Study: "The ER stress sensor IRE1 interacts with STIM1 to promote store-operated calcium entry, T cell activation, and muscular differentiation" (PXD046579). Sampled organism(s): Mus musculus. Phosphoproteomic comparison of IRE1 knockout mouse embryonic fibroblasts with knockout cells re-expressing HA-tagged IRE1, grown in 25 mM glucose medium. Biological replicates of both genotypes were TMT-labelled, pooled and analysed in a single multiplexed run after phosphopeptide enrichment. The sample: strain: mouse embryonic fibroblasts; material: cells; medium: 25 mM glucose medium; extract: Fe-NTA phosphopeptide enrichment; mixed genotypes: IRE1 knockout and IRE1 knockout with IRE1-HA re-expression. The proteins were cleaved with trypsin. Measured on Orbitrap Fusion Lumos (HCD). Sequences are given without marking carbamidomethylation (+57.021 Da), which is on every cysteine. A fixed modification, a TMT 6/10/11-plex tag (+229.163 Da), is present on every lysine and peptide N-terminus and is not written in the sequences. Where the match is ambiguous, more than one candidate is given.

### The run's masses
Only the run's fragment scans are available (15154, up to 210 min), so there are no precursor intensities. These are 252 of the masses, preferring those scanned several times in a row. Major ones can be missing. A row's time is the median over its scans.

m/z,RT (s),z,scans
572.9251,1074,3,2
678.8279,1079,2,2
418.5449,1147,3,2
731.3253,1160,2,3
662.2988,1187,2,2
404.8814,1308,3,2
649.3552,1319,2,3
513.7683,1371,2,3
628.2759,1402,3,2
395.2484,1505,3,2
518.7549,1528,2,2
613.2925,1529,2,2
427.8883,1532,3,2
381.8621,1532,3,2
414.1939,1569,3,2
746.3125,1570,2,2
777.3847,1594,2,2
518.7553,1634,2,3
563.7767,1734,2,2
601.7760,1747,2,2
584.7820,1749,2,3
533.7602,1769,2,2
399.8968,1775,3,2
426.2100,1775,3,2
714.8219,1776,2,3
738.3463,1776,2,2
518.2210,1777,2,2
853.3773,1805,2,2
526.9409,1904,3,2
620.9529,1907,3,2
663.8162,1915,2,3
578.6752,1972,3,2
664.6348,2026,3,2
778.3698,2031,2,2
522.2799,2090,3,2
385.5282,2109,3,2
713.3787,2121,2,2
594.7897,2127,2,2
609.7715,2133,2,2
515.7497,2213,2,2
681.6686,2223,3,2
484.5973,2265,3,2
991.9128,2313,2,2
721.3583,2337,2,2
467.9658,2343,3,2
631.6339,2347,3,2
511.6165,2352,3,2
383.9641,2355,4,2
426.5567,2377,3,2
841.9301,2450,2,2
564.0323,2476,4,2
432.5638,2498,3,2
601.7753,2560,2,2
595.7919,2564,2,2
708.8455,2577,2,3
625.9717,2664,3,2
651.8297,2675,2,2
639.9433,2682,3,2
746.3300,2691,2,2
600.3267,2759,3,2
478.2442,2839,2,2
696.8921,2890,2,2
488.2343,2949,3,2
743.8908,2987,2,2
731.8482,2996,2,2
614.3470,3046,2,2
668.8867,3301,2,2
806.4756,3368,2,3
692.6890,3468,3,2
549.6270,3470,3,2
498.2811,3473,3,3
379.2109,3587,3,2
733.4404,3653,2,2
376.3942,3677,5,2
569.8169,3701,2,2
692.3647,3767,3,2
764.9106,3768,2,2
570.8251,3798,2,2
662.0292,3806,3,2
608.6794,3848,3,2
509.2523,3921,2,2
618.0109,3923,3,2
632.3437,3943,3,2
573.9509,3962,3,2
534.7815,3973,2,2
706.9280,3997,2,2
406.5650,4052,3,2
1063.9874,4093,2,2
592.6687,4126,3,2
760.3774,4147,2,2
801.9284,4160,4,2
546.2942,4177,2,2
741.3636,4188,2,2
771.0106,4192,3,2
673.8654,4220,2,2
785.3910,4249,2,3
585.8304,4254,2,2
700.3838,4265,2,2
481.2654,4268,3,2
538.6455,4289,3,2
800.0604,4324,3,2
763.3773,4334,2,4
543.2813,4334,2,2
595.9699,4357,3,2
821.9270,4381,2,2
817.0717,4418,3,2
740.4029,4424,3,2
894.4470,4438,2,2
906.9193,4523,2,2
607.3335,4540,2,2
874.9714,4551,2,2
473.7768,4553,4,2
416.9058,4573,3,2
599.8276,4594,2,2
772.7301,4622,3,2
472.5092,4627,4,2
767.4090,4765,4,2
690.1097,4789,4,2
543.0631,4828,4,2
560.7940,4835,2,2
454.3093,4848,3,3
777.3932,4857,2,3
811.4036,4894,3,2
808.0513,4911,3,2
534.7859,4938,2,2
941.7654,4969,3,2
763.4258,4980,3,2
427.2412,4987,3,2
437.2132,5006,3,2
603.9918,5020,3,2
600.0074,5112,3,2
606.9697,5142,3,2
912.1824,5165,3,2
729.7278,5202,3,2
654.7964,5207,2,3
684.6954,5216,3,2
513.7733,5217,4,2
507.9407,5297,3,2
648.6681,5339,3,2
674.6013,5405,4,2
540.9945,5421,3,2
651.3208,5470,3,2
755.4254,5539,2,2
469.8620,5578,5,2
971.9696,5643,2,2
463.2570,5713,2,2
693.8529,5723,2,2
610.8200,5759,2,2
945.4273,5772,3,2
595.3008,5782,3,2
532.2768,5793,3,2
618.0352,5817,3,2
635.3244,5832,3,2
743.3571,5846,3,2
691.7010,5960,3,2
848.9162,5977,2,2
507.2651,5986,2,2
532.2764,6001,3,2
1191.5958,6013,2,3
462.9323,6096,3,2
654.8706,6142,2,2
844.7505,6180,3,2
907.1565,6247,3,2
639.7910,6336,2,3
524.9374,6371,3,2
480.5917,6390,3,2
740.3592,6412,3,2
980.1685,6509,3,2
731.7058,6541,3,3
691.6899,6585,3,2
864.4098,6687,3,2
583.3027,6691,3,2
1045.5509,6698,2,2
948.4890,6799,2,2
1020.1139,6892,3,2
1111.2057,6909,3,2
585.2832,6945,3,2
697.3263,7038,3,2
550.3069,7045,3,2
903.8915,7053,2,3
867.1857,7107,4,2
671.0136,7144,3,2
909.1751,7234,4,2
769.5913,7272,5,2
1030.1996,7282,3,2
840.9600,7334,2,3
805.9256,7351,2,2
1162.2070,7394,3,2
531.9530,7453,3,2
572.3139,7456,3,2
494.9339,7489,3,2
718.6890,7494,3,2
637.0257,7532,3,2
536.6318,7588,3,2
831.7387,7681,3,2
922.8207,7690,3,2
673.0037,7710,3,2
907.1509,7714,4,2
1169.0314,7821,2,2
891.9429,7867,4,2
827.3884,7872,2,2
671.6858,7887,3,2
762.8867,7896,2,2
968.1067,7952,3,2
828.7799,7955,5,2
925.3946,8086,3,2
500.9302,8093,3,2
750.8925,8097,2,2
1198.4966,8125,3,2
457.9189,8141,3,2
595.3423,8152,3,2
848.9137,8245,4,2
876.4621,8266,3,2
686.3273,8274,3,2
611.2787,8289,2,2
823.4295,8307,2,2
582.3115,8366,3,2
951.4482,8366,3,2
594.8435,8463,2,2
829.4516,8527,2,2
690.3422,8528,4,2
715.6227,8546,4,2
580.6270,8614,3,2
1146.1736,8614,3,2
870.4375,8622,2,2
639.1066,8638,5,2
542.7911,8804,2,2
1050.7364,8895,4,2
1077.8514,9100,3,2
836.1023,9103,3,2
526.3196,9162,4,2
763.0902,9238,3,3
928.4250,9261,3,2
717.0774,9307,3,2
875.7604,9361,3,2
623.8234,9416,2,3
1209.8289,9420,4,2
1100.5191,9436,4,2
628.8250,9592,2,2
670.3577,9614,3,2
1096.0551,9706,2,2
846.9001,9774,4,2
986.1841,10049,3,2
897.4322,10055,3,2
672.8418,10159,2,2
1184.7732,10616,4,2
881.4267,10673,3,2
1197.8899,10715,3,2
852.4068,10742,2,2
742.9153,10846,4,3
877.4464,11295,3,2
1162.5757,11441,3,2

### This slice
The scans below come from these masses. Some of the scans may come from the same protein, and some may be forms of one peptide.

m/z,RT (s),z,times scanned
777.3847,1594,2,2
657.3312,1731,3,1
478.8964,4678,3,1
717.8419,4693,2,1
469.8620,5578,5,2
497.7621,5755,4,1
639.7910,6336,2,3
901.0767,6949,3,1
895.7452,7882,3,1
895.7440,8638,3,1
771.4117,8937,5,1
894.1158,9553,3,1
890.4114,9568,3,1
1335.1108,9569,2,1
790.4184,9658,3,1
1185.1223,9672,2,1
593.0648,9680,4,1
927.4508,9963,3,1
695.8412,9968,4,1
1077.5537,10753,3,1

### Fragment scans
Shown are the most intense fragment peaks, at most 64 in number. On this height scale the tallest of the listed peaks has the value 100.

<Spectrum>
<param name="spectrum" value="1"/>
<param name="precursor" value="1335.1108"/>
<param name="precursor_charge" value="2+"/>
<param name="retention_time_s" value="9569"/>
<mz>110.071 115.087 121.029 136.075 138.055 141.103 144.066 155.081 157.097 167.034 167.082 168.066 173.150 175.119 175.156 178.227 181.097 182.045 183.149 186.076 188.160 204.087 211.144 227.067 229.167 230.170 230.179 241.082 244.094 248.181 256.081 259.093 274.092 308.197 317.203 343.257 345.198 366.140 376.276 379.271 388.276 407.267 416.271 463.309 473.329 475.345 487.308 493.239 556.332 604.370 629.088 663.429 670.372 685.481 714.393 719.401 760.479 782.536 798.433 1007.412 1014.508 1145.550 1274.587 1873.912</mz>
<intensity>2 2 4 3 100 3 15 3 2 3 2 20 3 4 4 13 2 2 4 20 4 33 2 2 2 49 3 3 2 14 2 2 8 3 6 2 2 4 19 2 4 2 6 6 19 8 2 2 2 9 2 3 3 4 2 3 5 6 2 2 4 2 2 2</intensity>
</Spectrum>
Peak labels: 376.276 y1; 473.329 y2; 604.370 y3; 719.401 y4; 317.203 b1; 416.271 b2; 487.308 b3; 556.332 b4-98; 670.372 b5-98; 798.433 b6-98; 1014.508 b8-98; 1145.550 b9-98; 1274.587 b10-98; 388.276 a2; 136.075 imm. Y; 230.170 intact tag
Candidate sequences: {"SVAS[+79.9663]NQSEMEYSSLQDMPK": "85%", "SVASNQS[+79.9663]EMEYSSLQDMPK": "10%"}
The site of the modification is ambiguous.

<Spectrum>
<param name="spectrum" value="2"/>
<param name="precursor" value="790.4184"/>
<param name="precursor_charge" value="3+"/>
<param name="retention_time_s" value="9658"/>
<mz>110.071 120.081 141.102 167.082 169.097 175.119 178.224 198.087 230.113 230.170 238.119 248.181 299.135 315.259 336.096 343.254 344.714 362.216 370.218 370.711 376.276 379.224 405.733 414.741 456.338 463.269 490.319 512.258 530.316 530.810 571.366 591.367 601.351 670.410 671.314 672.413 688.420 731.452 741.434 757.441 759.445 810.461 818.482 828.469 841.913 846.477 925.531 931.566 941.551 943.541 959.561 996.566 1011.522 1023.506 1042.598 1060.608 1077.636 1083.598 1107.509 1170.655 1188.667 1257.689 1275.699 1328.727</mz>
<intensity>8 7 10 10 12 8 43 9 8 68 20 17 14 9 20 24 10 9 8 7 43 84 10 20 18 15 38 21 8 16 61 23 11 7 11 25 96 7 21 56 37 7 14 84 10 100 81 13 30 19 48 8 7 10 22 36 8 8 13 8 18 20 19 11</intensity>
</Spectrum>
Peak labels: 376.276 y1; 490.319 y2; 591.367 y3; 688.420 y4; 344.714 y4^2; 1023.506 y7; 512.258 y7^2; 343.254 b1; 456.338 b2; 571.366 b3; 672.413 b4; 759.445 b5; 846.477 b6; 959.561 b7; 1060.608 b8; 1188.667 b9; 1275.699 b10; 670.410 y4-18; 757.441 y5-98; 379.224 y5-98^2; 414.741 y6-98^2; 925.531 y7-98; 463.269 y7-98^2; 996.566 y8-98; 1083.598 y9-98; 741.434 b5-18; 828.469 b6-18; 941.551 b7-18; 1042.598 b8-18; 1170.655 b9-18; 1257.689 b10-18; 1328.727 b11-18; 315.259 a1; 731.452 a5; 818.482 a6; 931.566 a7; 141.102 internal AP-28; 169.097 internal AP; 230.113 internal TQ; 336.096 internal PAS[+79.9663]; 230.170 intact tag
Candidate sequences: {"ILDTSSLTQSAPAS[+79.9663]PTNK": "99%"}

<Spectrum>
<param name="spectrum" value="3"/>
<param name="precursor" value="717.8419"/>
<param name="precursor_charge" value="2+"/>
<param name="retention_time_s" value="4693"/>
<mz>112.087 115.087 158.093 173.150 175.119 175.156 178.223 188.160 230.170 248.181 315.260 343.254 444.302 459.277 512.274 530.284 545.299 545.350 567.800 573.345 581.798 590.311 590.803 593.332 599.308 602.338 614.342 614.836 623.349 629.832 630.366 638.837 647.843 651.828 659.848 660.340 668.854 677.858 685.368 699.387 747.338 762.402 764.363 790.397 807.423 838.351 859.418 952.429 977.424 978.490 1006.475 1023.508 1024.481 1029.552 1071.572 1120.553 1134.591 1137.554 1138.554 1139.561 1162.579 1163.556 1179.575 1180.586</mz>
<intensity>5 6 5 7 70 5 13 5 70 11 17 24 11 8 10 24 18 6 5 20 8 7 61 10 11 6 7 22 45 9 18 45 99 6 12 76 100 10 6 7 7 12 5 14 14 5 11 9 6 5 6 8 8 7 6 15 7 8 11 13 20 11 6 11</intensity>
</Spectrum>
Peak labels: 175.119 y1; 343.254 b1; 444.302 b2; 573.345 b3; 630.366 b4; 790.397 b5; 158.093 y1-17; 764.363 y6-98; 859.418 b6-98; 1162.579 b8-98; 581.798 b8-98^2; 315.260 a1; 545.350 a3; 762.402 a5; 668.854 parent-98^2; 112.087 imm. R-17; 230.170 intact tag
Candidate sequences: {"LTEGCS[+79.9663]FRR": "99%"}

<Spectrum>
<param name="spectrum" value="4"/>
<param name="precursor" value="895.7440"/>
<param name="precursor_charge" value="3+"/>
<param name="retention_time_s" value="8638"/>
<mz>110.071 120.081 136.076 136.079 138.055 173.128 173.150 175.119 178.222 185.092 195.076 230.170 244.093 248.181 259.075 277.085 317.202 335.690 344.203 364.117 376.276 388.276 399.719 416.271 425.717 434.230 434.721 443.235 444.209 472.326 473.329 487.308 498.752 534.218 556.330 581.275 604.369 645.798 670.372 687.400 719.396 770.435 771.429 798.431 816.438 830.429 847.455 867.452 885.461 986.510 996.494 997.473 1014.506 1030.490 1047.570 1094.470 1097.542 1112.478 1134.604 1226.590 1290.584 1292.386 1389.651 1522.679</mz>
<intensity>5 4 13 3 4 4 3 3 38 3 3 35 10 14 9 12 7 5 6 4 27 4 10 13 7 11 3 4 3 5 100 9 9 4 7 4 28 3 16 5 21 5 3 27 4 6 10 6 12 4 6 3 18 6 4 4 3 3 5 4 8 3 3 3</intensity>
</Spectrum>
Against scan 1, the neutral mass is about 16.00 Da heavier. The peaks in common include scan 1's b1, b2, b3, y1, y2, y3 and y4.
Peak labels: 376.276 y1; 473.329 y2; 604.369 y3; 719.396 y4; 847.455 y5; 1047.570 y7; 1134.604 y8; 317.202 b1; 416.271 b2; 487.308 b3; 1112.478 b8; 830.429 y5-17; 556.330 b4-98; 670.372 b5-98; 798.431 b6-98; 885.461 b7-98; 1014.506 b8-98; 1094.470 b8-18; 1290.584 b10-98; 388.276 a2; 244.093 internal QD; 259.075 internal EM[+15.9949]-18; 277.085 internal EM[+15.9949]; 364.117 internal SEM[+15.9949]; 444.209 internal SLQD; 136.076 imm. Y; 230.170 intact tag
Candidate sequences: {"SVAS[+79.9663]NQSEM[+15.9949]EYSSLQDMPK": "99%"}

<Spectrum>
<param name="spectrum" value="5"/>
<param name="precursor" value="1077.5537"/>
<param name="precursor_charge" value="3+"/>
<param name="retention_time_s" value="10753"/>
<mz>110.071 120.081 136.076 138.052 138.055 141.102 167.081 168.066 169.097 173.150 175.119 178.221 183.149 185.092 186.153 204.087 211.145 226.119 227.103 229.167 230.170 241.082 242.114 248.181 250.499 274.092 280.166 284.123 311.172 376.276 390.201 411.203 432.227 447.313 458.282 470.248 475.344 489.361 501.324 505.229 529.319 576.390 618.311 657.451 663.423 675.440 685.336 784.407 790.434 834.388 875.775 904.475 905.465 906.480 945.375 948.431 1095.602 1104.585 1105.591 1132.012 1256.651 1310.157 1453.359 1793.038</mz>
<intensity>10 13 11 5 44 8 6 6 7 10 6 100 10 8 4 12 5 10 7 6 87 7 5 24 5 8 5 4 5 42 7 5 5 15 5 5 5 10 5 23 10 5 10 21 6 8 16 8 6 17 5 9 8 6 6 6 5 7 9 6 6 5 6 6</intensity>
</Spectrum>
Peak labels: 376.276 y1; 489.361 y2; 675.440 y3; 1256.651 y17^2; 390.201 b1; 505.229 b2; 618.311 b3; 834.388 b5; 948.431 b6; 136.076 imm. Y; 230.170 intact tag
Candidate sequences: {"CDITDNQSEVADKTEDYLWLK": "90%"}

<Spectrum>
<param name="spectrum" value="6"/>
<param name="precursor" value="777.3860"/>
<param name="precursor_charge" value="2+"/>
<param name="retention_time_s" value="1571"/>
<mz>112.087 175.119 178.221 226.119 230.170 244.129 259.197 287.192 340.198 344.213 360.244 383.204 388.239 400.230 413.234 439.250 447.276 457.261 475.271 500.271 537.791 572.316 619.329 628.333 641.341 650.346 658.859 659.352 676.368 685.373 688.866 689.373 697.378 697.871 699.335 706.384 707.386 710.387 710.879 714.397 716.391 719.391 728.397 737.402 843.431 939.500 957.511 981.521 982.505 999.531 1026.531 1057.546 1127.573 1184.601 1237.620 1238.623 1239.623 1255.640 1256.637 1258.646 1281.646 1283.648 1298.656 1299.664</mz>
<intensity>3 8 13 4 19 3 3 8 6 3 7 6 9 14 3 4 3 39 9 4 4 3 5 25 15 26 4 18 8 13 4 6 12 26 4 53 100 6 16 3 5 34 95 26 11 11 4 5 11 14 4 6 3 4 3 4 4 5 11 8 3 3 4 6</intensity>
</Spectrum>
Peak labels: 175.119 y1; 400.230 y3; 999.531 y9; 500.271 y9^2; 287.192 b1; 388.239 b2; 383.204 y3-17; 981.521 y9-18; 982.505 y9-17; 457.261 b3-98; 641.341 b5-98; 259.197 a1; 360.244 a2; 728.397 parent-98^2; 112.087 imm. R-17; 230.170 intact tag
Candidate sequences: {"GTS[+79.9663]PSSATRPQR": "90%"}

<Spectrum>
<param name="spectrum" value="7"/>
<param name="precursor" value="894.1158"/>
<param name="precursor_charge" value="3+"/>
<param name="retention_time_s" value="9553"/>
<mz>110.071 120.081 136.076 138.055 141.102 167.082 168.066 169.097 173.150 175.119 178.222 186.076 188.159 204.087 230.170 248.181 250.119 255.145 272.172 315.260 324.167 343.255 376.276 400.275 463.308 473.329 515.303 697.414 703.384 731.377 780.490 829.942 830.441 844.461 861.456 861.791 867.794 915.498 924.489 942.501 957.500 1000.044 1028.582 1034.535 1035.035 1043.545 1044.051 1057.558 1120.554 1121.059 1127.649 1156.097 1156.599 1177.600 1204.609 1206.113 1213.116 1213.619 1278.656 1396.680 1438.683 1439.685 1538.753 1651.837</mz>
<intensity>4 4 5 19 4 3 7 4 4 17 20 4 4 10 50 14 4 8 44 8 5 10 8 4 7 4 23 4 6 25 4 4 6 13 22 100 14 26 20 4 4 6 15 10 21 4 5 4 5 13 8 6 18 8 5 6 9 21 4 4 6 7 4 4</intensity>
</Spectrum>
Peak labels: 175.119 y1; 272.172 y2; 343.255 b1; 400.275 b2; 515.303 b3; 731.377 b5; 844.461 b6; 915.498 b7; 1028.582 b8; 1127.649 b9; 829.942 b13^2; 957.500 b16^2; 1057.558 b18^2; 255.145 y2-17; 924.489 y9-98; 1034.535 y19-98^2; 1120.554 y21-98^2; 1156.097 b20-98^2; 315.260 a1; 703.384 a5; 861.456 parent-98^3; 230.170 intact tag; 830.441 b13^2 iso1; 1035.035 y19-98^2 iso1; 1121.059 y21-98^2 iso1
Candidate sequences: {"LGDSELALVCSQRPASLSQS[+79.9663]PR": "95%"}

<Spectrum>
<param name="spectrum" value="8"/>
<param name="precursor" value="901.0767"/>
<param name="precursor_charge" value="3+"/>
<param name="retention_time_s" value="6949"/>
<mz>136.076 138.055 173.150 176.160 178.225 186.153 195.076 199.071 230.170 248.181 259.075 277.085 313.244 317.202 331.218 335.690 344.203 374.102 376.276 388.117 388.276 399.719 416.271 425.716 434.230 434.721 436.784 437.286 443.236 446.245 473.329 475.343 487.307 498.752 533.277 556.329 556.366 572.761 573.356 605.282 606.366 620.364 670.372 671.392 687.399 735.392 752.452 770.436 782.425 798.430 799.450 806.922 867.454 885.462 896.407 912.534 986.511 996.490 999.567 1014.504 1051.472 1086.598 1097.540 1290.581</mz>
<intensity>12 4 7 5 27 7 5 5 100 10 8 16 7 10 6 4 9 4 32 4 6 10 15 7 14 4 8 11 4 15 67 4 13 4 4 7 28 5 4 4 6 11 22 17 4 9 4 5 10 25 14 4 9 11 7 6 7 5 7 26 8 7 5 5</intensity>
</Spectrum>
Compared with scan 4, the neutral mass is about 16.00 Da heavier. Recurring here: that scan's b1, b2, b3, y1 and y2. Shifted by that mass: scan 4's y3 to 620.364, y4 to 735.392.
Peak labels: 376.276 y1; 473.329 y2; 620.364 y3; 735.392 y4; 317.202 b1; 416.271 b2; 487.307 b3; 896.407 b6; 556.366 y3-64; 671.392 y4-64; 799.450 y5-64; 912.534 y6-64; 999.567 y7-64; 1086.598 y8-64; 556.329 b4-98; 670.372 b5-98; 798.430 b6-98; 885.462 b7-98; 1014.504 b8-98; 1290.581 b10-98; 388.276 a2; 136.076 imm. Y; 230.170 intact tag
Candidate sequences: {"SVAS[+79.9663]NQSEM[+15.9949]EYSSLQDM[+15.9949]PK": "99%"}

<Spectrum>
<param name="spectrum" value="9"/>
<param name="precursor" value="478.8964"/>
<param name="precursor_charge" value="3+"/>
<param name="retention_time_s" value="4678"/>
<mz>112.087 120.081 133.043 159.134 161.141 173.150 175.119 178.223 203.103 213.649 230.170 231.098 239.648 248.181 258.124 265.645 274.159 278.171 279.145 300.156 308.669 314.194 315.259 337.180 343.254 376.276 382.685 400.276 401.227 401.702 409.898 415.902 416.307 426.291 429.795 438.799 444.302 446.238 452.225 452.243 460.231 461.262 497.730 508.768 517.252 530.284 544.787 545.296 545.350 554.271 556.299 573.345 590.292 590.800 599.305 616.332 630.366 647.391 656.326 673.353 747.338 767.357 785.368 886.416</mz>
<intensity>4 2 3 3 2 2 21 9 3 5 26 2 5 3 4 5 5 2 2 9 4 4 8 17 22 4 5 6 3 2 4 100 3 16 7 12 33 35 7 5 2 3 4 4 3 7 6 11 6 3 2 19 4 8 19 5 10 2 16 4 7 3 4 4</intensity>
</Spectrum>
The same neutral mass as scan 3, in a different charge state and at about the same time. Shared peaks include that scan's b1, b2, b3, b4 and y1.
Peak labels: 175.119 y1; 239.648 y3^2; 343.254 b1; 444.302 b2; 573.345 b3; 630.366 b4; 314.194 y2-17; 461.262 y3-17; 274.159 y4-98^2; 382.685 y6-98^2; 497.730 y8-98^2; 426.291 b2-18; 315.259 a1; 416.307 a2; 545.350 a3; 446.238 parent-98^3; 112.087 imm. R-17; 120.081 imm. F; 133.043 imm. C(cam); 230.170 intact tag
Candidate sequences: {"LTEGCS[+79.9663]FRR": "99%"}

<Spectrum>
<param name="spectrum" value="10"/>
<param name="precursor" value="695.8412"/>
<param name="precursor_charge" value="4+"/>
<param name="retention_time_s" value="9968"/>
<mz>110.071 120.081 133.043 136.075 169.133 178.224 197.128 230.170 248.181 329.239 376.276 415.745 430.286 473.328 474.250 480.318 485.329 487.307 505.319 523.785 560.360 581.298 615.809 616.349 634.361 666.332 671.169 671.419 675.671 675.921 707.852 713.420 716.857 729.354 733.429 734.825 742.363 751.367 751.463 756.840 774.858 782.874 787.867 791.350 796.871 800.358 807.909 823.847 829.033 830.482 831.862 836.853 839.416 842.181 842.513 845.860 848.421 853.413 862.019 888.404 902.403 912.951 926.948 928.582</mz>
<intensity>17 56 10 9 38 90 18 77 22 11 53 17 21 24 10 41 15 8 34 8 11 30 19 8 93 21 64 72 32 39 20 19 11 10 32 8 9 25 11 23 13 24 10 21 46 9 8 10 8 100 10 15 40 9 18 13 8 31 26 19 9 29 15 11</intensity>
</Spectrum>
Peak labels: 376.276 y1; 505.319 y2; 634.361 y3; 733.429 y4; 830.482 y5; 415.745 y5^2; 474.250 b7^2; 523.785 b8^2; 581.298 b9^2; 845.860 b13^2; 902.403 b14^2; 487.307 y2-18; 616.349 y3-18; 615.809 b10-98^2; 666.332 b11-98^2; 716.857 b12-98^2; 756.840 b12-18^2; 796.871 b13-98^2; 836.853 b13-18^2; 853.413 b14-98^2; 926.948 b15-98^2; 120.081 imm. F; 133.043 imm. C(cam); 230.170 intact tag
Candidate sequences: {"GSCGLSRVDS[+79.9663]TTCLFPVEEK": "90%"}

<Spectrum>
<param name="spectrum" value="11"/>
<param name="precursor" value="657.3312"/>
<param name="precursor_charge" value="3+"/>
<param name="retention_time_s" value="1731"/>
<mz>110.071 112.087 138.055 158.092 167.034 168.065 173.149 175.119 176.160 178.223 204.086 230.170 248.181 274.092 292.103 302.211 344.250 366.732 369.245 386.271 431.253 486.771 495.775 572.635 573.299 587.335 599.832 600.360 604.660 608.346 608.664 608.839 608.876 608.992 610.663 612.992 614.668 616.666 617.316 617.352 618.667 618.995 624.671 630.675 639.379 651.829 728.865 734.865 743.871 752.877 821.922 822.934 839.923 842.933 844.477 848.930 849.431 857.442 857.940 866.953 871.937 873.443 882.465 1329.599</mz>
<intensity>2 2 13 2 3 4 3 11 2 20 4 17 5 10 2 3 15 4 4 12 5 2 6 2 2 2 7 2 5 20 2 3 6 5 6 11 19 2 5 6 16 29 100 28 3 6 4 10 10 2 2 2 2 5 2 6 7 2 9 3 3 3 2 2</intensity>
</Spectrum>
Peak labels: 175.119 y1; 302.211 y3^2; 366.732 y4^2; 431.253 y5^2; 495.775 y6^2; 617.316 y9^2; 386.271 b1; 158.092 y1-17; 844.477 y5-17; 486.771 y6-18^2; 651.829 y10-98^2; 743.871 y12-98^2; 639.379 b4-98; 882.465 b7-98; 624.671 parent-98^3; 112.087 imm. R-17; 230.170 intact tag
Candidate sequences: {"RPSS[+79.9663]GGEEEEKAR": "90%", "RPS[+79.9663]SGGEEEEKAR": "10%"}
The site of the modification is ambiguous.

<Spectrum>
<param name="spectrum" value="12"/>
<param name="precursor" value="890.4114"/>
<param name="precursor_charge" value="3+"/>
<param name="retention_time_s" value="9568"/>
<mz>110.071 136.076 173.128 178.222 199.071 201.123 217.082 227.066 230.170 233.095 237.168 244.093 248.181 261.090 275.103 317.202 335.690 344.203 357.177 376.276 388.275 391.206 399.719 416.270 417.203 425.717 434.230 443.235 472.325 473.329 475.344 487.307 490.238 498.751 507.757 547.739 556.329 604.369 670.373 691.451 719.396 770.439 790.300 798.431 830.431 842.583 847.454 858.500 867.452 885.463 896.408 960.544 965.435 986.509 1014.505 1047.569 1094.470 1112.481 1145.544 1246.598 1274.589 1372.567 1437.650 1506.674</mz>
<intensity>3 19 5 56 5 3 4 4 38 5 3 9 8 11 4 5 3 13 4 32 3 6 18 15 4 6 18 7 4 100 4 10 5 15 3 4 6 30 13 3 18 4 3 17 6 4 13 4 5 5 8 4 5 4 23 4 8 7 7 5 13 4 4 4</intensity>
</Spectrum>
The same neutral mass as scan 1, at another charge and at about the same time. The peaks in common include that scan's b1, b2, b3, y1, y2, y3 and y4.
Peak labels: 376.276 y1; 473.329 y2; 237.168 y2^2; 604.369 y3; 719.396 y4; 847.454 y5; 960.544 y6; 1047.569 y7; 317.202 b1; 416.270 b2; 487.307 b3; 896.408 b6; 1112.481 b8; 1372.567 b10; 830.431 y5-17; 556.329 b4-98; 670.373 b5-98; 798.431 b6-98; 885.463 b7-98; 965.435 b7-18; 1014.505 b8-98; 1094.470 b8-18; 1145.544 b9-98; 1274.589 b10-98; 1437.650 b11-98; 388.275 a2; 173.128 internal SL-28; 199.071 internal SE-18; 201.123 internal SL; 217.082 internal SE; 233.095 internal EM-28; 244.093 internal QD; 261.090 internal EM; 357.177 internal LQD; 136.076 imm. Y; 230.170 intact tag
Candidate sequences: {"SVAS[+79.9663]NQSEMEYSSLQDMPK": "99%"}

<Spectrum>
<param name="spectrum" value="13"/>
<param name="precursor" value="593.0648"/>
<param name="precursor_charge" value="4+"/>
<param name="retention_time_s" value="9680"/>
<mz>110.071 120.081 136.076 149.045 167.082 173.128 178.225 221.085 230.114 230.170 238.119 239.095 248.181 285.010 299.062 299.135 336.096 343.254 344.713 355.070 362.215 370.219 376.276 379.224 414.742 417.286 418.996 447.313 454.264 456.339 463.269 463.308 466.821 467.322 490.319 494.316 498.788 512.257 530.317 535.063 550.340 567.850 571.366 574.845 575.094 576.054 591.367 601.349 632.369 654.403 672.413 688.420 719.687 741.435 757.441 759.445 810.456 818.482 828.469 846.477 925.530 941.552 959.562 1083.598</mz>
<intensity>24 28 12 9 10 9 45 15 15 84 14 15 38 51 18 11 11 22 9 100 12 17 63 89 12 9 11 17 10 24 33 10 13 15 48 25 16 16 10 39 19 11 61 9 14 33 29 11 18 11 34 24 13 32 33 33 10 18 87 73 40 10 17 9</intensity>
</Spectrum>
Same neutral mass as scan 2, in a different charge state and at about the same time. Shared peaks include scan 2's b6, b7, y1, y2, y3, y4, y4^2 and y7^2.
Peak labels: 376.276 y1; 490.319 y2; 591.367 y3; 688.420 y4; 344.713 y4^2; 512.257 y7^2; 343.254 b1; 456.339 b2; 571.366 b3; 672.413 b4; 759.445 b5; 846.477 b6; 959.562 b7; 757.441 y5-98; 379.224 y5-98^2; 414.742 y6-98^2; 925.530 y7-98; 463.269 y7-98^2; 498.788 y8-98^2; 1083.598 y9-98; 654.403 b4-18; 741.435 b5-18; 828.469 b6-18; 941.552 b7-18; 818.482 a6; 230.114 internal TQ; 336.096 internal PAS[+79.9663]; 230.170 intact tag
Candidate sequences: {"ILDTSSLTQSAPAS[+79.9663]PTNK": "99%"}

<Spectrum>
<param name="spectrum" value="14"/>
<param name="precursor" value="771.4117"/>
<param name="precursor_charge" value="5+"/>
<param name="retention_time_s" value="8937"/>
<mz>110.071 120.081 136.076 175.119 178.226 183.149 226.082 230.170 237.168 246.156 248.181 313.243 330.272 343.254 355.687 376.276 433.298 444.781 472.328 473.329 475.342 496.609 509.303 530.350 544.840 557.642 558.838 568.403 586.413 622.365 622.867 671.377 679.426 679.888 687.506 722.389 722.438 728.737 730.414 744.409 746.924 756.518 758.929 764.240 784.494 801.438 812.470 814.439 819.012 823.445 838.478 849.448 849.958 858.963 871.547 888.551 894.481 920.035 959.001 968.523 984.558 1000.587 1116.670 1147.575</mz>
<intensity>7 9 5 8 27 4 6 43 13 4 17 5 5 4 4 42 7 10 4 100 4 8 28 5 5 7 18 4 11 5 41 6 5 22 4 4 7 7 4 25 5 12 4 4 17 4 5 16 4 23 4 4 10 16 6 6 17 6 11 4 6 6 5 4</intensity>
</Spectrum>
Peak labels: 376.276 y1; 473.329 y2; 237.168 y2^2; 586.413 y3; 756.518 y5; 871.547 y6; 1000.587 y7; 679.426 y8^2; 784.494 y10^2; 888.551 b4; 444.781 b4^2; 509.303 b5^2; 1116.670 b6; 558.838 b6^2; 622.867 b7^2; 679.888 b8^2; 744.409 b9^2; 823.445 b11^2; 858.963 b12^2; 894.481 b13^2; 959.001 b14^2; 568.403 y3-18; 819.012 y11-98^2; 920.035 y13-98^2; 984.558 y14-98^2; 671.377 b8-17^2; 814.439 b11-18^2; 849.958 b12-18^2; 812.470 internal PLKED; 230.170 intact tag
Candidate sequences: {"VSKDEVQNEGTAAESDS[+79.9663]PLKEDGLLPK": "95%"}

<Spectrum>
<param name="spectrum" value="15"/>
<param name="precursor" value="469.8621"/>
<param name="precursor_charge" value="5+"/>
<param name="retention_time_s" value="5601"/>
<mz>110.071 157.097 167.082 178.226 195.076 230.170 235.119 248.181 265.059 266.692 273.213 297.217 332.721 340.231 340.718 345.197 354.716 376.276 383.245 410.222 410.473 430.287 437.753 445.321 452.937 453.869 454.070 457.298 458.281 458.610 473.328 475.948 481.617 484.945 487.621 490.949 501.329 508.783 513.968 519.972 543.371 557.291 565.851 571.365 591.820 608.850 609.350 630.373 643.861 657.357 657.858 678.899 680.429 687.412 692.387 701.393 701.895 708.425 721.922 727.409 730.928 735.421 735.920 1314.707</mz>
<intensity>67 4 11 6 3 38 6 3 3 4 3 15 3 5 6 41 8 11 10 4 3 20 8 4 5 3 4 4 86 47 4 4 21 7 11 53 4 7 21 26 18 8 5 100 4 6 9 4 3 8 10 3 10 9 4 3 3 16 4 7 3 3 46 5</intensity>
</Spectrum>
Peak labels: 376.276 y1; 266.692 y2^2; 445.321 y3^2; 297.217 y3^3; 340.231 y4^3; 383.245 y5^3; 687.412 y7^2; 458.610 y7^3; 345.197 b1; 458.281 b2; 571.365 b3; 708.425 b4; 354.716 b4^2; 501.329 y4-17^2; 565.851 y5-17^2; 630.373 y6-17^2; 678.899 y7-17^2; 721.922 y8-98^2; 437.753 b6-98^2; 430.287 a2; 543.371 a3; 680.429 a4; 235.119 internal HP; 265.059 internal PS[+79.9663]; 110.071 imm. H; 230.170 intact tag
Candidate sequences: {"DLLHPS[+79.9663]PEEEKRK": "99%"}

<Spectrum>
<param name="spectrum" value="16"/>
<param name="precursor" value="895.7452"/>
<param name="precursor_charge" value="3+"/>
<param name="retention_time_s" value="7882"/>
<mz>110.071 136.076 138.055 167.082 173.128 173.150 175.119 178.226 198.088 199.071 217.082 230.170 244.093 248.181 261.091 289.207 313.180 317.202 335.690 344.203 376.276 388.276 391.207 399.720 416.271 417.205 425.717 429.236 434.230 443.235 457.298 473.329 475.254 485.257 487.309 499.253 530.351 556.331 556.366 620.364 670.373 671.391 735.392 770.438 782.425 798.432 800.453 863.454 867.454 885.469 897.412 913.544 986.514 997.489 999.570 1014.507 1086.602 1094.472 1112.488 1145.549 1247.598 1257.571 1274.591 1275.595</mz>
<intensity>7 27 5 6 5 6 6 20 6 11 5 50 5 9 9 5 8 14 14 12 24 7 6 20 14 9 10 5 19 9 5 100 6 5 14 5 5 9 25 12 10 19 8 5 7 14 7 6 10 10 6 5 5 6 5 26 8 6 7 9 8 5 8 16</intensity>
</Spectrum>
The same precursor as scan 4, but 13 min earlier. A modification may sit on another residue here, which would move the fragments between the two sites. Recurring here: that scan's b1, b2, b3, b8, y1 and y2.
Peak labels: 376.276 y1; 473.329 y2; 620.364 y3; 735.392 y4; 863.454 y5; 317.202 b1; 416.271 b2; 487.309 b3; 1112.488 b8; 556.366 y3-64; 671.391 y4-64; 999.570 y7-64; 1086.602 y8-64; 556.331 b4-98; 670.373 b5-98; 798.432 b6-98; 885.469 b7-98; 1014.507 b8-98; 1094.472 b8-18; 1145.549 b9-98; 1274.591 b10-98; 289.207 a1; 388.276 a2; 199.071 internal SE-18; 217.082 internal SE; 244.093 internal QD; 261.091 internal EM; 136.076 imm. Y; 230.170 intact tag
Candidate sequences: {"SVAS[+79.9663]NQSEMEYSSLQDM[+15.9949]PK": "99%"}

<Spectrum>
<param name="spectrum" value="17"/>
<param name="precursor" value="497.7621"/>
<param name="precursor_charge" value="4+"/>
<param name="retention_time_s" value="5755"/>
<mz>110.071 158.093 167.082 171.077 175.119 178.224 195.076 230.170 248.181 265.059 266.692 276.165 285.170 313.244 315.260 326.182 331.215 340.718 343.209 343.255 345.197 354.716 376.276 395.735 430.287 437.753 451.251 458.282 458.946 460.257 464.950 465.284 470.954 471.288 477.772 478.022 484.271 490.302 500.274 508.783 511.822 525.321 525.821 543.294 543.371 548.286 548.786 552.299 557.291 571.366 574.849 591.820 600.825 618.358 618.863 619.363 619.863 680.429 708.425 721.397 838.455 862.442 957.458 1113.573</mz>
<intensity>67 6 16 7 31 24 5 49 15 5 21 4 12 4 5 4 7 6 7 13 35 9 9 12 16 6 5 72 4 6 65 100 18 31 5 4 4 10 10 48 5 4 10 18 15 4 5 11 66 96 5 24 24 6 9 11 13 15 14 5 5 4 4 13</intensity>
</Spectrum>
Compared with scan 15, this peptide measures about 357.25 Da lighter. Shared peaks include scan 15's b1, b2, b3, b4 and b4^2. Moved by the same mass, divided by the ion's charge: scan 15's y3^2 to 266.692 (y2^2 here), y7^2 to 508.783 (y6^2 here).
Peak labels: 175.119 y1; 266.692 y2^2; 331.215 y3^2; 395.735 y4^2; 460.257 y5^2; 508.783 y6^2; 345.197 b1; 458.282 b2; 571.366 b3; 708.425 b4; 354.716 b4^2; 158.093 y1-17; 451.251 y5-18^2; 500.274 y6-17^2; 543.294 y7-98^2; 591.820 y8-98^2; 437.753 b6-98^2; 430.287 a2; 543.371 a3; 680.429 a4; 265.059 internal PS[+79.9663]; 110.071 imm. H; 230.170 intact tag
Candidate sequences: {"DLLHPS[+79.9663]PEEEKR": "99%"}

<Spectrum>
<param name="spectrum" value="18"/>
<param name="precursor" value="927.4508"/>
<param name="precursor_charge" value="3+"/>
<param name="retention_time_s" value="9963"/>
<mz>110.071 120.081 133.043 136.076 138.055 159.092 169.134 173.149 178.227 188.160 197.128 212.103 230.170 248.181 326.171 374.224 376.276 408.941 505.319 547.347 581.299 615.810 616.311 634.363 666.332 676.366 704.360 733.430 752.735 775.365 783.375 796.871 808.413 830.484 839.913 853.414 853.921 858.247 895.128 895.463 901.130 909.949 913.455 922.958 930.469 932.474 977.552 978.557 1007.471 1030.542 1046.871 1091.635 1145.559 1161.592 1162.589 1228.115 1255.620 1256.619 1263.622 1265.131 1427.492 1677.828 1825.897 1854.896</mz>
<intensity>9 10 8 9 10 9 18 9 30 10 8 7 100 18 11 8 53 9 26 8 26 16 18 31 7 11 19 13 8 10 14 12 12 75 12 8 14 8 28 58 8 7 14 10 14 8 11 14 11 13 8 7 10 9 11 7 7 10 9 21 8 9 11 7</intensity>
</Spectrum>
Same neutral mass as scan 10, in a different charge state and at about the same time. Shared peaks include scan 10's b9^2, y1, y2, y3, y4 and y5.
Peak labels: 376.276 y1; 505.319 y2; 634.363 y3; 733.430 y4; 830.484 y5; 977.552 y6; 676.366 y9^2; 374.224 b2; 704.360 b5; 1161.592 b9; 581.299 b9^2; 930.469 b7-17; 615.810 b10-98^2; 666.332 b11-98^2; 796.871 b13-98^2; 853.414 b14-98^2; 326.171 internal PVE; 120.081 imm. F; 133.043 imm. C(cam); 230.170 intact tag; 616.311 b10-98^2 iso1; 853.921 b14-98^2 iso1; 1162.589 b9 iso1
Candidate sequences: {"GSCGLSRVDS[+79.9663]TTCLFPVEEK": "95%"}

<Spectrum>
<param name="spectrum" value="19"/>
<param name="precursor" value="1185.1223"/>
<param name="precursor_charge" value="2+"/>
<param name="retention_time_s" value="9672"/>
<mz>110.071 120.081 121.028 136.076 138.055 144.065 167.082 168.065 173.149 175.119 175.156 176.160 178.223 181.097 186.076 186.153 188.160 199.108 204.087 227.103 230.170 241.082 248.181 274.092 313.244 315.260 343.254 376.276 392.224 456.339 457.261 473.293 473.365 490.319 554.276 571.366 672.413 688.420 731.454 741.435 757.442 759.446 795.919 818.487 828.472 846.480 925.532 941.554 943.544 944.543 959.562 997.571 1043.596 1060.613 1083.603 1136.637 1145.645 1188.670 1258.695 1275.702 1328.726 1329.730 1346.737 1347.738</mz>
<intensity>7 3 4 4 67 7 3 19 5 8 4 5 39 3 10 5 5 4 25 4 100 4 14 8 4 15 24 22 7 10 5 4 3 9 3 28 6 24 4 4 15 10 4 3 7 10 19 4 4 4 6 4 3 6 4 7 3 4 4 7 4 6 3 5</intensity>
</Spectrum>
Same neutral mass as scan 13, in a different charge state and at about the same time. Shared peaks include scan 13's b3, b4, b5, b6, b7, y1, y2 and y4.
Peak labels: 376.276 y1; 490.319 y2; 688.420 y4; 343.254 b1; 456.339 b2; 571.366 b3; 672.413 b4; 759.446 b5; 846.480 b6; 959.562 b7; 1060.613 b8; 1188.670 b9; 1275.702 b10; 1346.737 b11; 473.293 y2-17; 757.442 y5-98; 925.532 y7-98; 1083.603 y9-98; 741.435 b5-18; 828.472 b6-18; 941.554 b7-18; 1328.726 b11-18; 315.260 a1; 731.454 a5; 818.487 a6; 230.170 intact tag; 1329.730 b11-18 iso1; 1347.738 b11 iso1
Candidate sequences: {"ILDTSSLTQSAPAS[+79.9663]PTNK": "99%"}

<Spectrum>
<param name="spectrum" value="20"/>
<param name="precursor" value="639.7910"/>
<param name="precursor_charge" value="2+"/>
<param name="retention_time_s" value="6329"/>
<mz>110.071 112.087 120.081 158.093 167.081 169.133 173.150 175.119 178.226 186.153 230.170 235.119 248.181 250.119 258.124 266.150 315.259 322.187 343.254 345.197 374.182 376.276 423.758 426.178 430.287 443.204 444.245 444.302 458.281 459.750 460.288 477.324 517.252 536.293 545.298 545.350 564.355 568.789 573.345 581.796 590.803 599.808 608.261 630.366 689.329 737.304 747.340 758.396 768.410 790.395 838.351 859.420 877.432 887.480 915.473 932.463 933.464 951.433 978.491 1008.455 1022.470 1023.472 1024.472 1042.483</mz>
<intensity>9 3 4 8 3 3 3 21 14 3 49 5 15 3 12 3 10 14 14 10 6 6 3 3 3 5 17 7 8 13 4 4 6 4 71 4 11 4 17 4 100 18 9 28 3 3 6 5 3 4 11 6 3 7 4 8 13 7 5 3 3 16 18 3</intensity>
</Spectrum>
Compared with scan 9, the neutral mass is about 156.10 Da lighter. The peaks in common include that scan's b1, b2, b3, b4 and y1.
Peak labels: 175.119 y1; 322.187 y2; 343.254 b1; 444.302 b2; 573.345 b3; 630.366 b4; 790.395 b5; 158.093 y1-17; 608.261 y5-98; 737.304 y6-98; 838.351 y7-98; 859.420 b6-98; 315.259 a1; 545.350 a3; 590.803 parent-98^2; 112.087 imm. R-17; 120.081 imm. F; 230.170 intact tag
Candidate sequences: {"LTEGCS[+79.9663]FR": "99%"}

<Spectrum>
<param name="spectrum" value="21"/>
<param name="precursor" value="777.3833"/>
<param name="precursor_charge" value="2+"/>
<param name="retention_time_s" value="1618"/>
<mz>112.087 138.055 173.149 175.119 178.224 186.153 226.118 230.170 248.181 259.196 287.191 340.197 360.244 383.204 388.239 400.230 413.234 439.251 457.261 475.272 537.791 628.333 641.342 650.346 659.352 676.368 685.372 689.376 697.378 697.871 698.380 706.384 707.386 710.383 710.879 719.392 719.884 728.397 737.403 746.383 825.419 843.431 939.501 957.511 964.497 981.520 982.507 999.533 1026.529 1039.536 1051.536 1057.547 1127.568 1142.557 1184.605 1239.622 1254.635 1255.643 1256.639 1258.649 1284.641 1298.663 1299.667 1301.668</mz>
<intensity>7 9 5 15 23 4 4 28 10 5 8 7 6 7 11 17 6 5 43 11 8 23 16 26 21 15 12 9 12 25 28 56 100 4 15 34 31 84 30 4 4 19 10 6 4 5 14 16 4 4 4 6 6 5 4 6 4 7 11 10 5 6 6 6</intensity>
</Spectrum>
Same precursor as scan 6. Shared peaks include scan 6's b1, b2, y1, y3 and y9.
Peak labels: 175.119 y1; 400.230 y3; 999.533 y9; 287.191 b1; 388.239 b2; 383.204 y3-17; 981.520 y9-18; 982.507 y9-17; 457.261 b3-98; 641.342 b5-98; 259.196 a1; 360.244 a2; 728.397 parent-98^2; 112.087 imm. R-17; 230.170 intact tag
Candidate sequences: {"GTS[+79.9663]PSSATRPQR": "55%", "GTSPSSAT[+79.9663]RPQR": "35%", "GTSPSS[+79.9663]ATRPQR": "5%"}
The site of the modification is ambiguous.

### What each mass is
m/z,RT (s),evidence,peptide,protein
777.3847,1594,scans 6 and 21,GTS[+79.9663]PSSATRPQR,Nup93
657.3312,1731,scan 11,RPSS[+79.9663]GGEEEEKAR (site uncertain),Ccar2
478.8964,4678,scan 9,LTEGCS[+79.9663]FRR,Rps27 (or a close relative)
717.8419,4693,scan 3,LTEGCS[+79.9663]FRR,Rps27 (or a close relative)
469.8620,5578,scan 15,DLLHPS[+79.9663]PEEEKRK,Rps27
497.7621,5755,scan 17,DLLHPS[+79.9663]PEEEKR,Rps27
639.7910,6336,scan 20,LTEGCS[+79.9663]FR,Rps27 (or a close relative)
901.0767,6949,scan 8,SVAS[+79.9663]NQSEM[+15.9949]EYSSLQDM[+15.9949]PK,Ccar2
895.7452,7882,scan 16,SVAS[+79.9663]NQSEMEYSSLQDM[+15.9949]PK,Ccar2
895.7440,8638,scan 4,SVAS[+79.9663]NQSEM[+15.9949]EYSSLQDMPK,Ccar2
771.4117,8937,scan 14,VSKDEVQNEGTAAESDS[+79.9663]PLKEDGLLPK,Ccar2
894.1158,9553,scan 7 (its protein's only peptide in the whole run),LGDSELALVCSQRPASLSQS[+79.9663]PR,Wdr91 (rests on one peptide)
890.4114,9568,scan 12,SVAS[+79.9663]NQSEMEYSSLQDMPK,Ccar2
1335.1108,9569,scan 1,SVAS[+79.9663]NQSEMEYSSLQDMPK (site uncertain),Ccar2
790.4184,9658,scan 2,ILDTSSLTQSAPAS[+79.9663]PTNK,Rptor
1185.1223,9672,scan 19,ILDTSSLTQSAPAS[+79.9663]PTNK,Rptor
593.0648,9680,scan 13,ILDTSSLTQSAPAS[+79.9663]PTNK,Rptor
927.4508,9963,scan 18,GSCGLSRVDS[+79.9663]TTCLFPVEEK,Gfpt1
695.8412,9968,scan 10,GSCGLSRVDS[+79.9663]TTCLFPVEEK,Gfpt1
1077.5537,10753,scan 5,CDITDNQSEVADKTEDYLWLK,Nup93

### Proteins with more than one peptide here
- Scans 1, 4, 8, 11, 12, 14 and 16: 3 peptides of Cell cycle and apoptosis regulator protein 2 (Ccar2, Q8VDP4). These scans cover residues 596-635 and 674-692 of its 922 residues.
- Scans 3, 9, 15, 17 and 20: 4 peptides of Small ribosomal subunit protein eS27 (Rps27, Q6ZWU9). These scans cover residues 6-18 and 73-81 of its 84 residues. 2 of the peptides could also come from a close relative.
- Scans 5, 6 and 21: 2 peptides of Nuclear pore complex protein Nup93 (Nup93, Q8BJ71). These scans cover residues 397-417 and 765-776 of its 819 residues.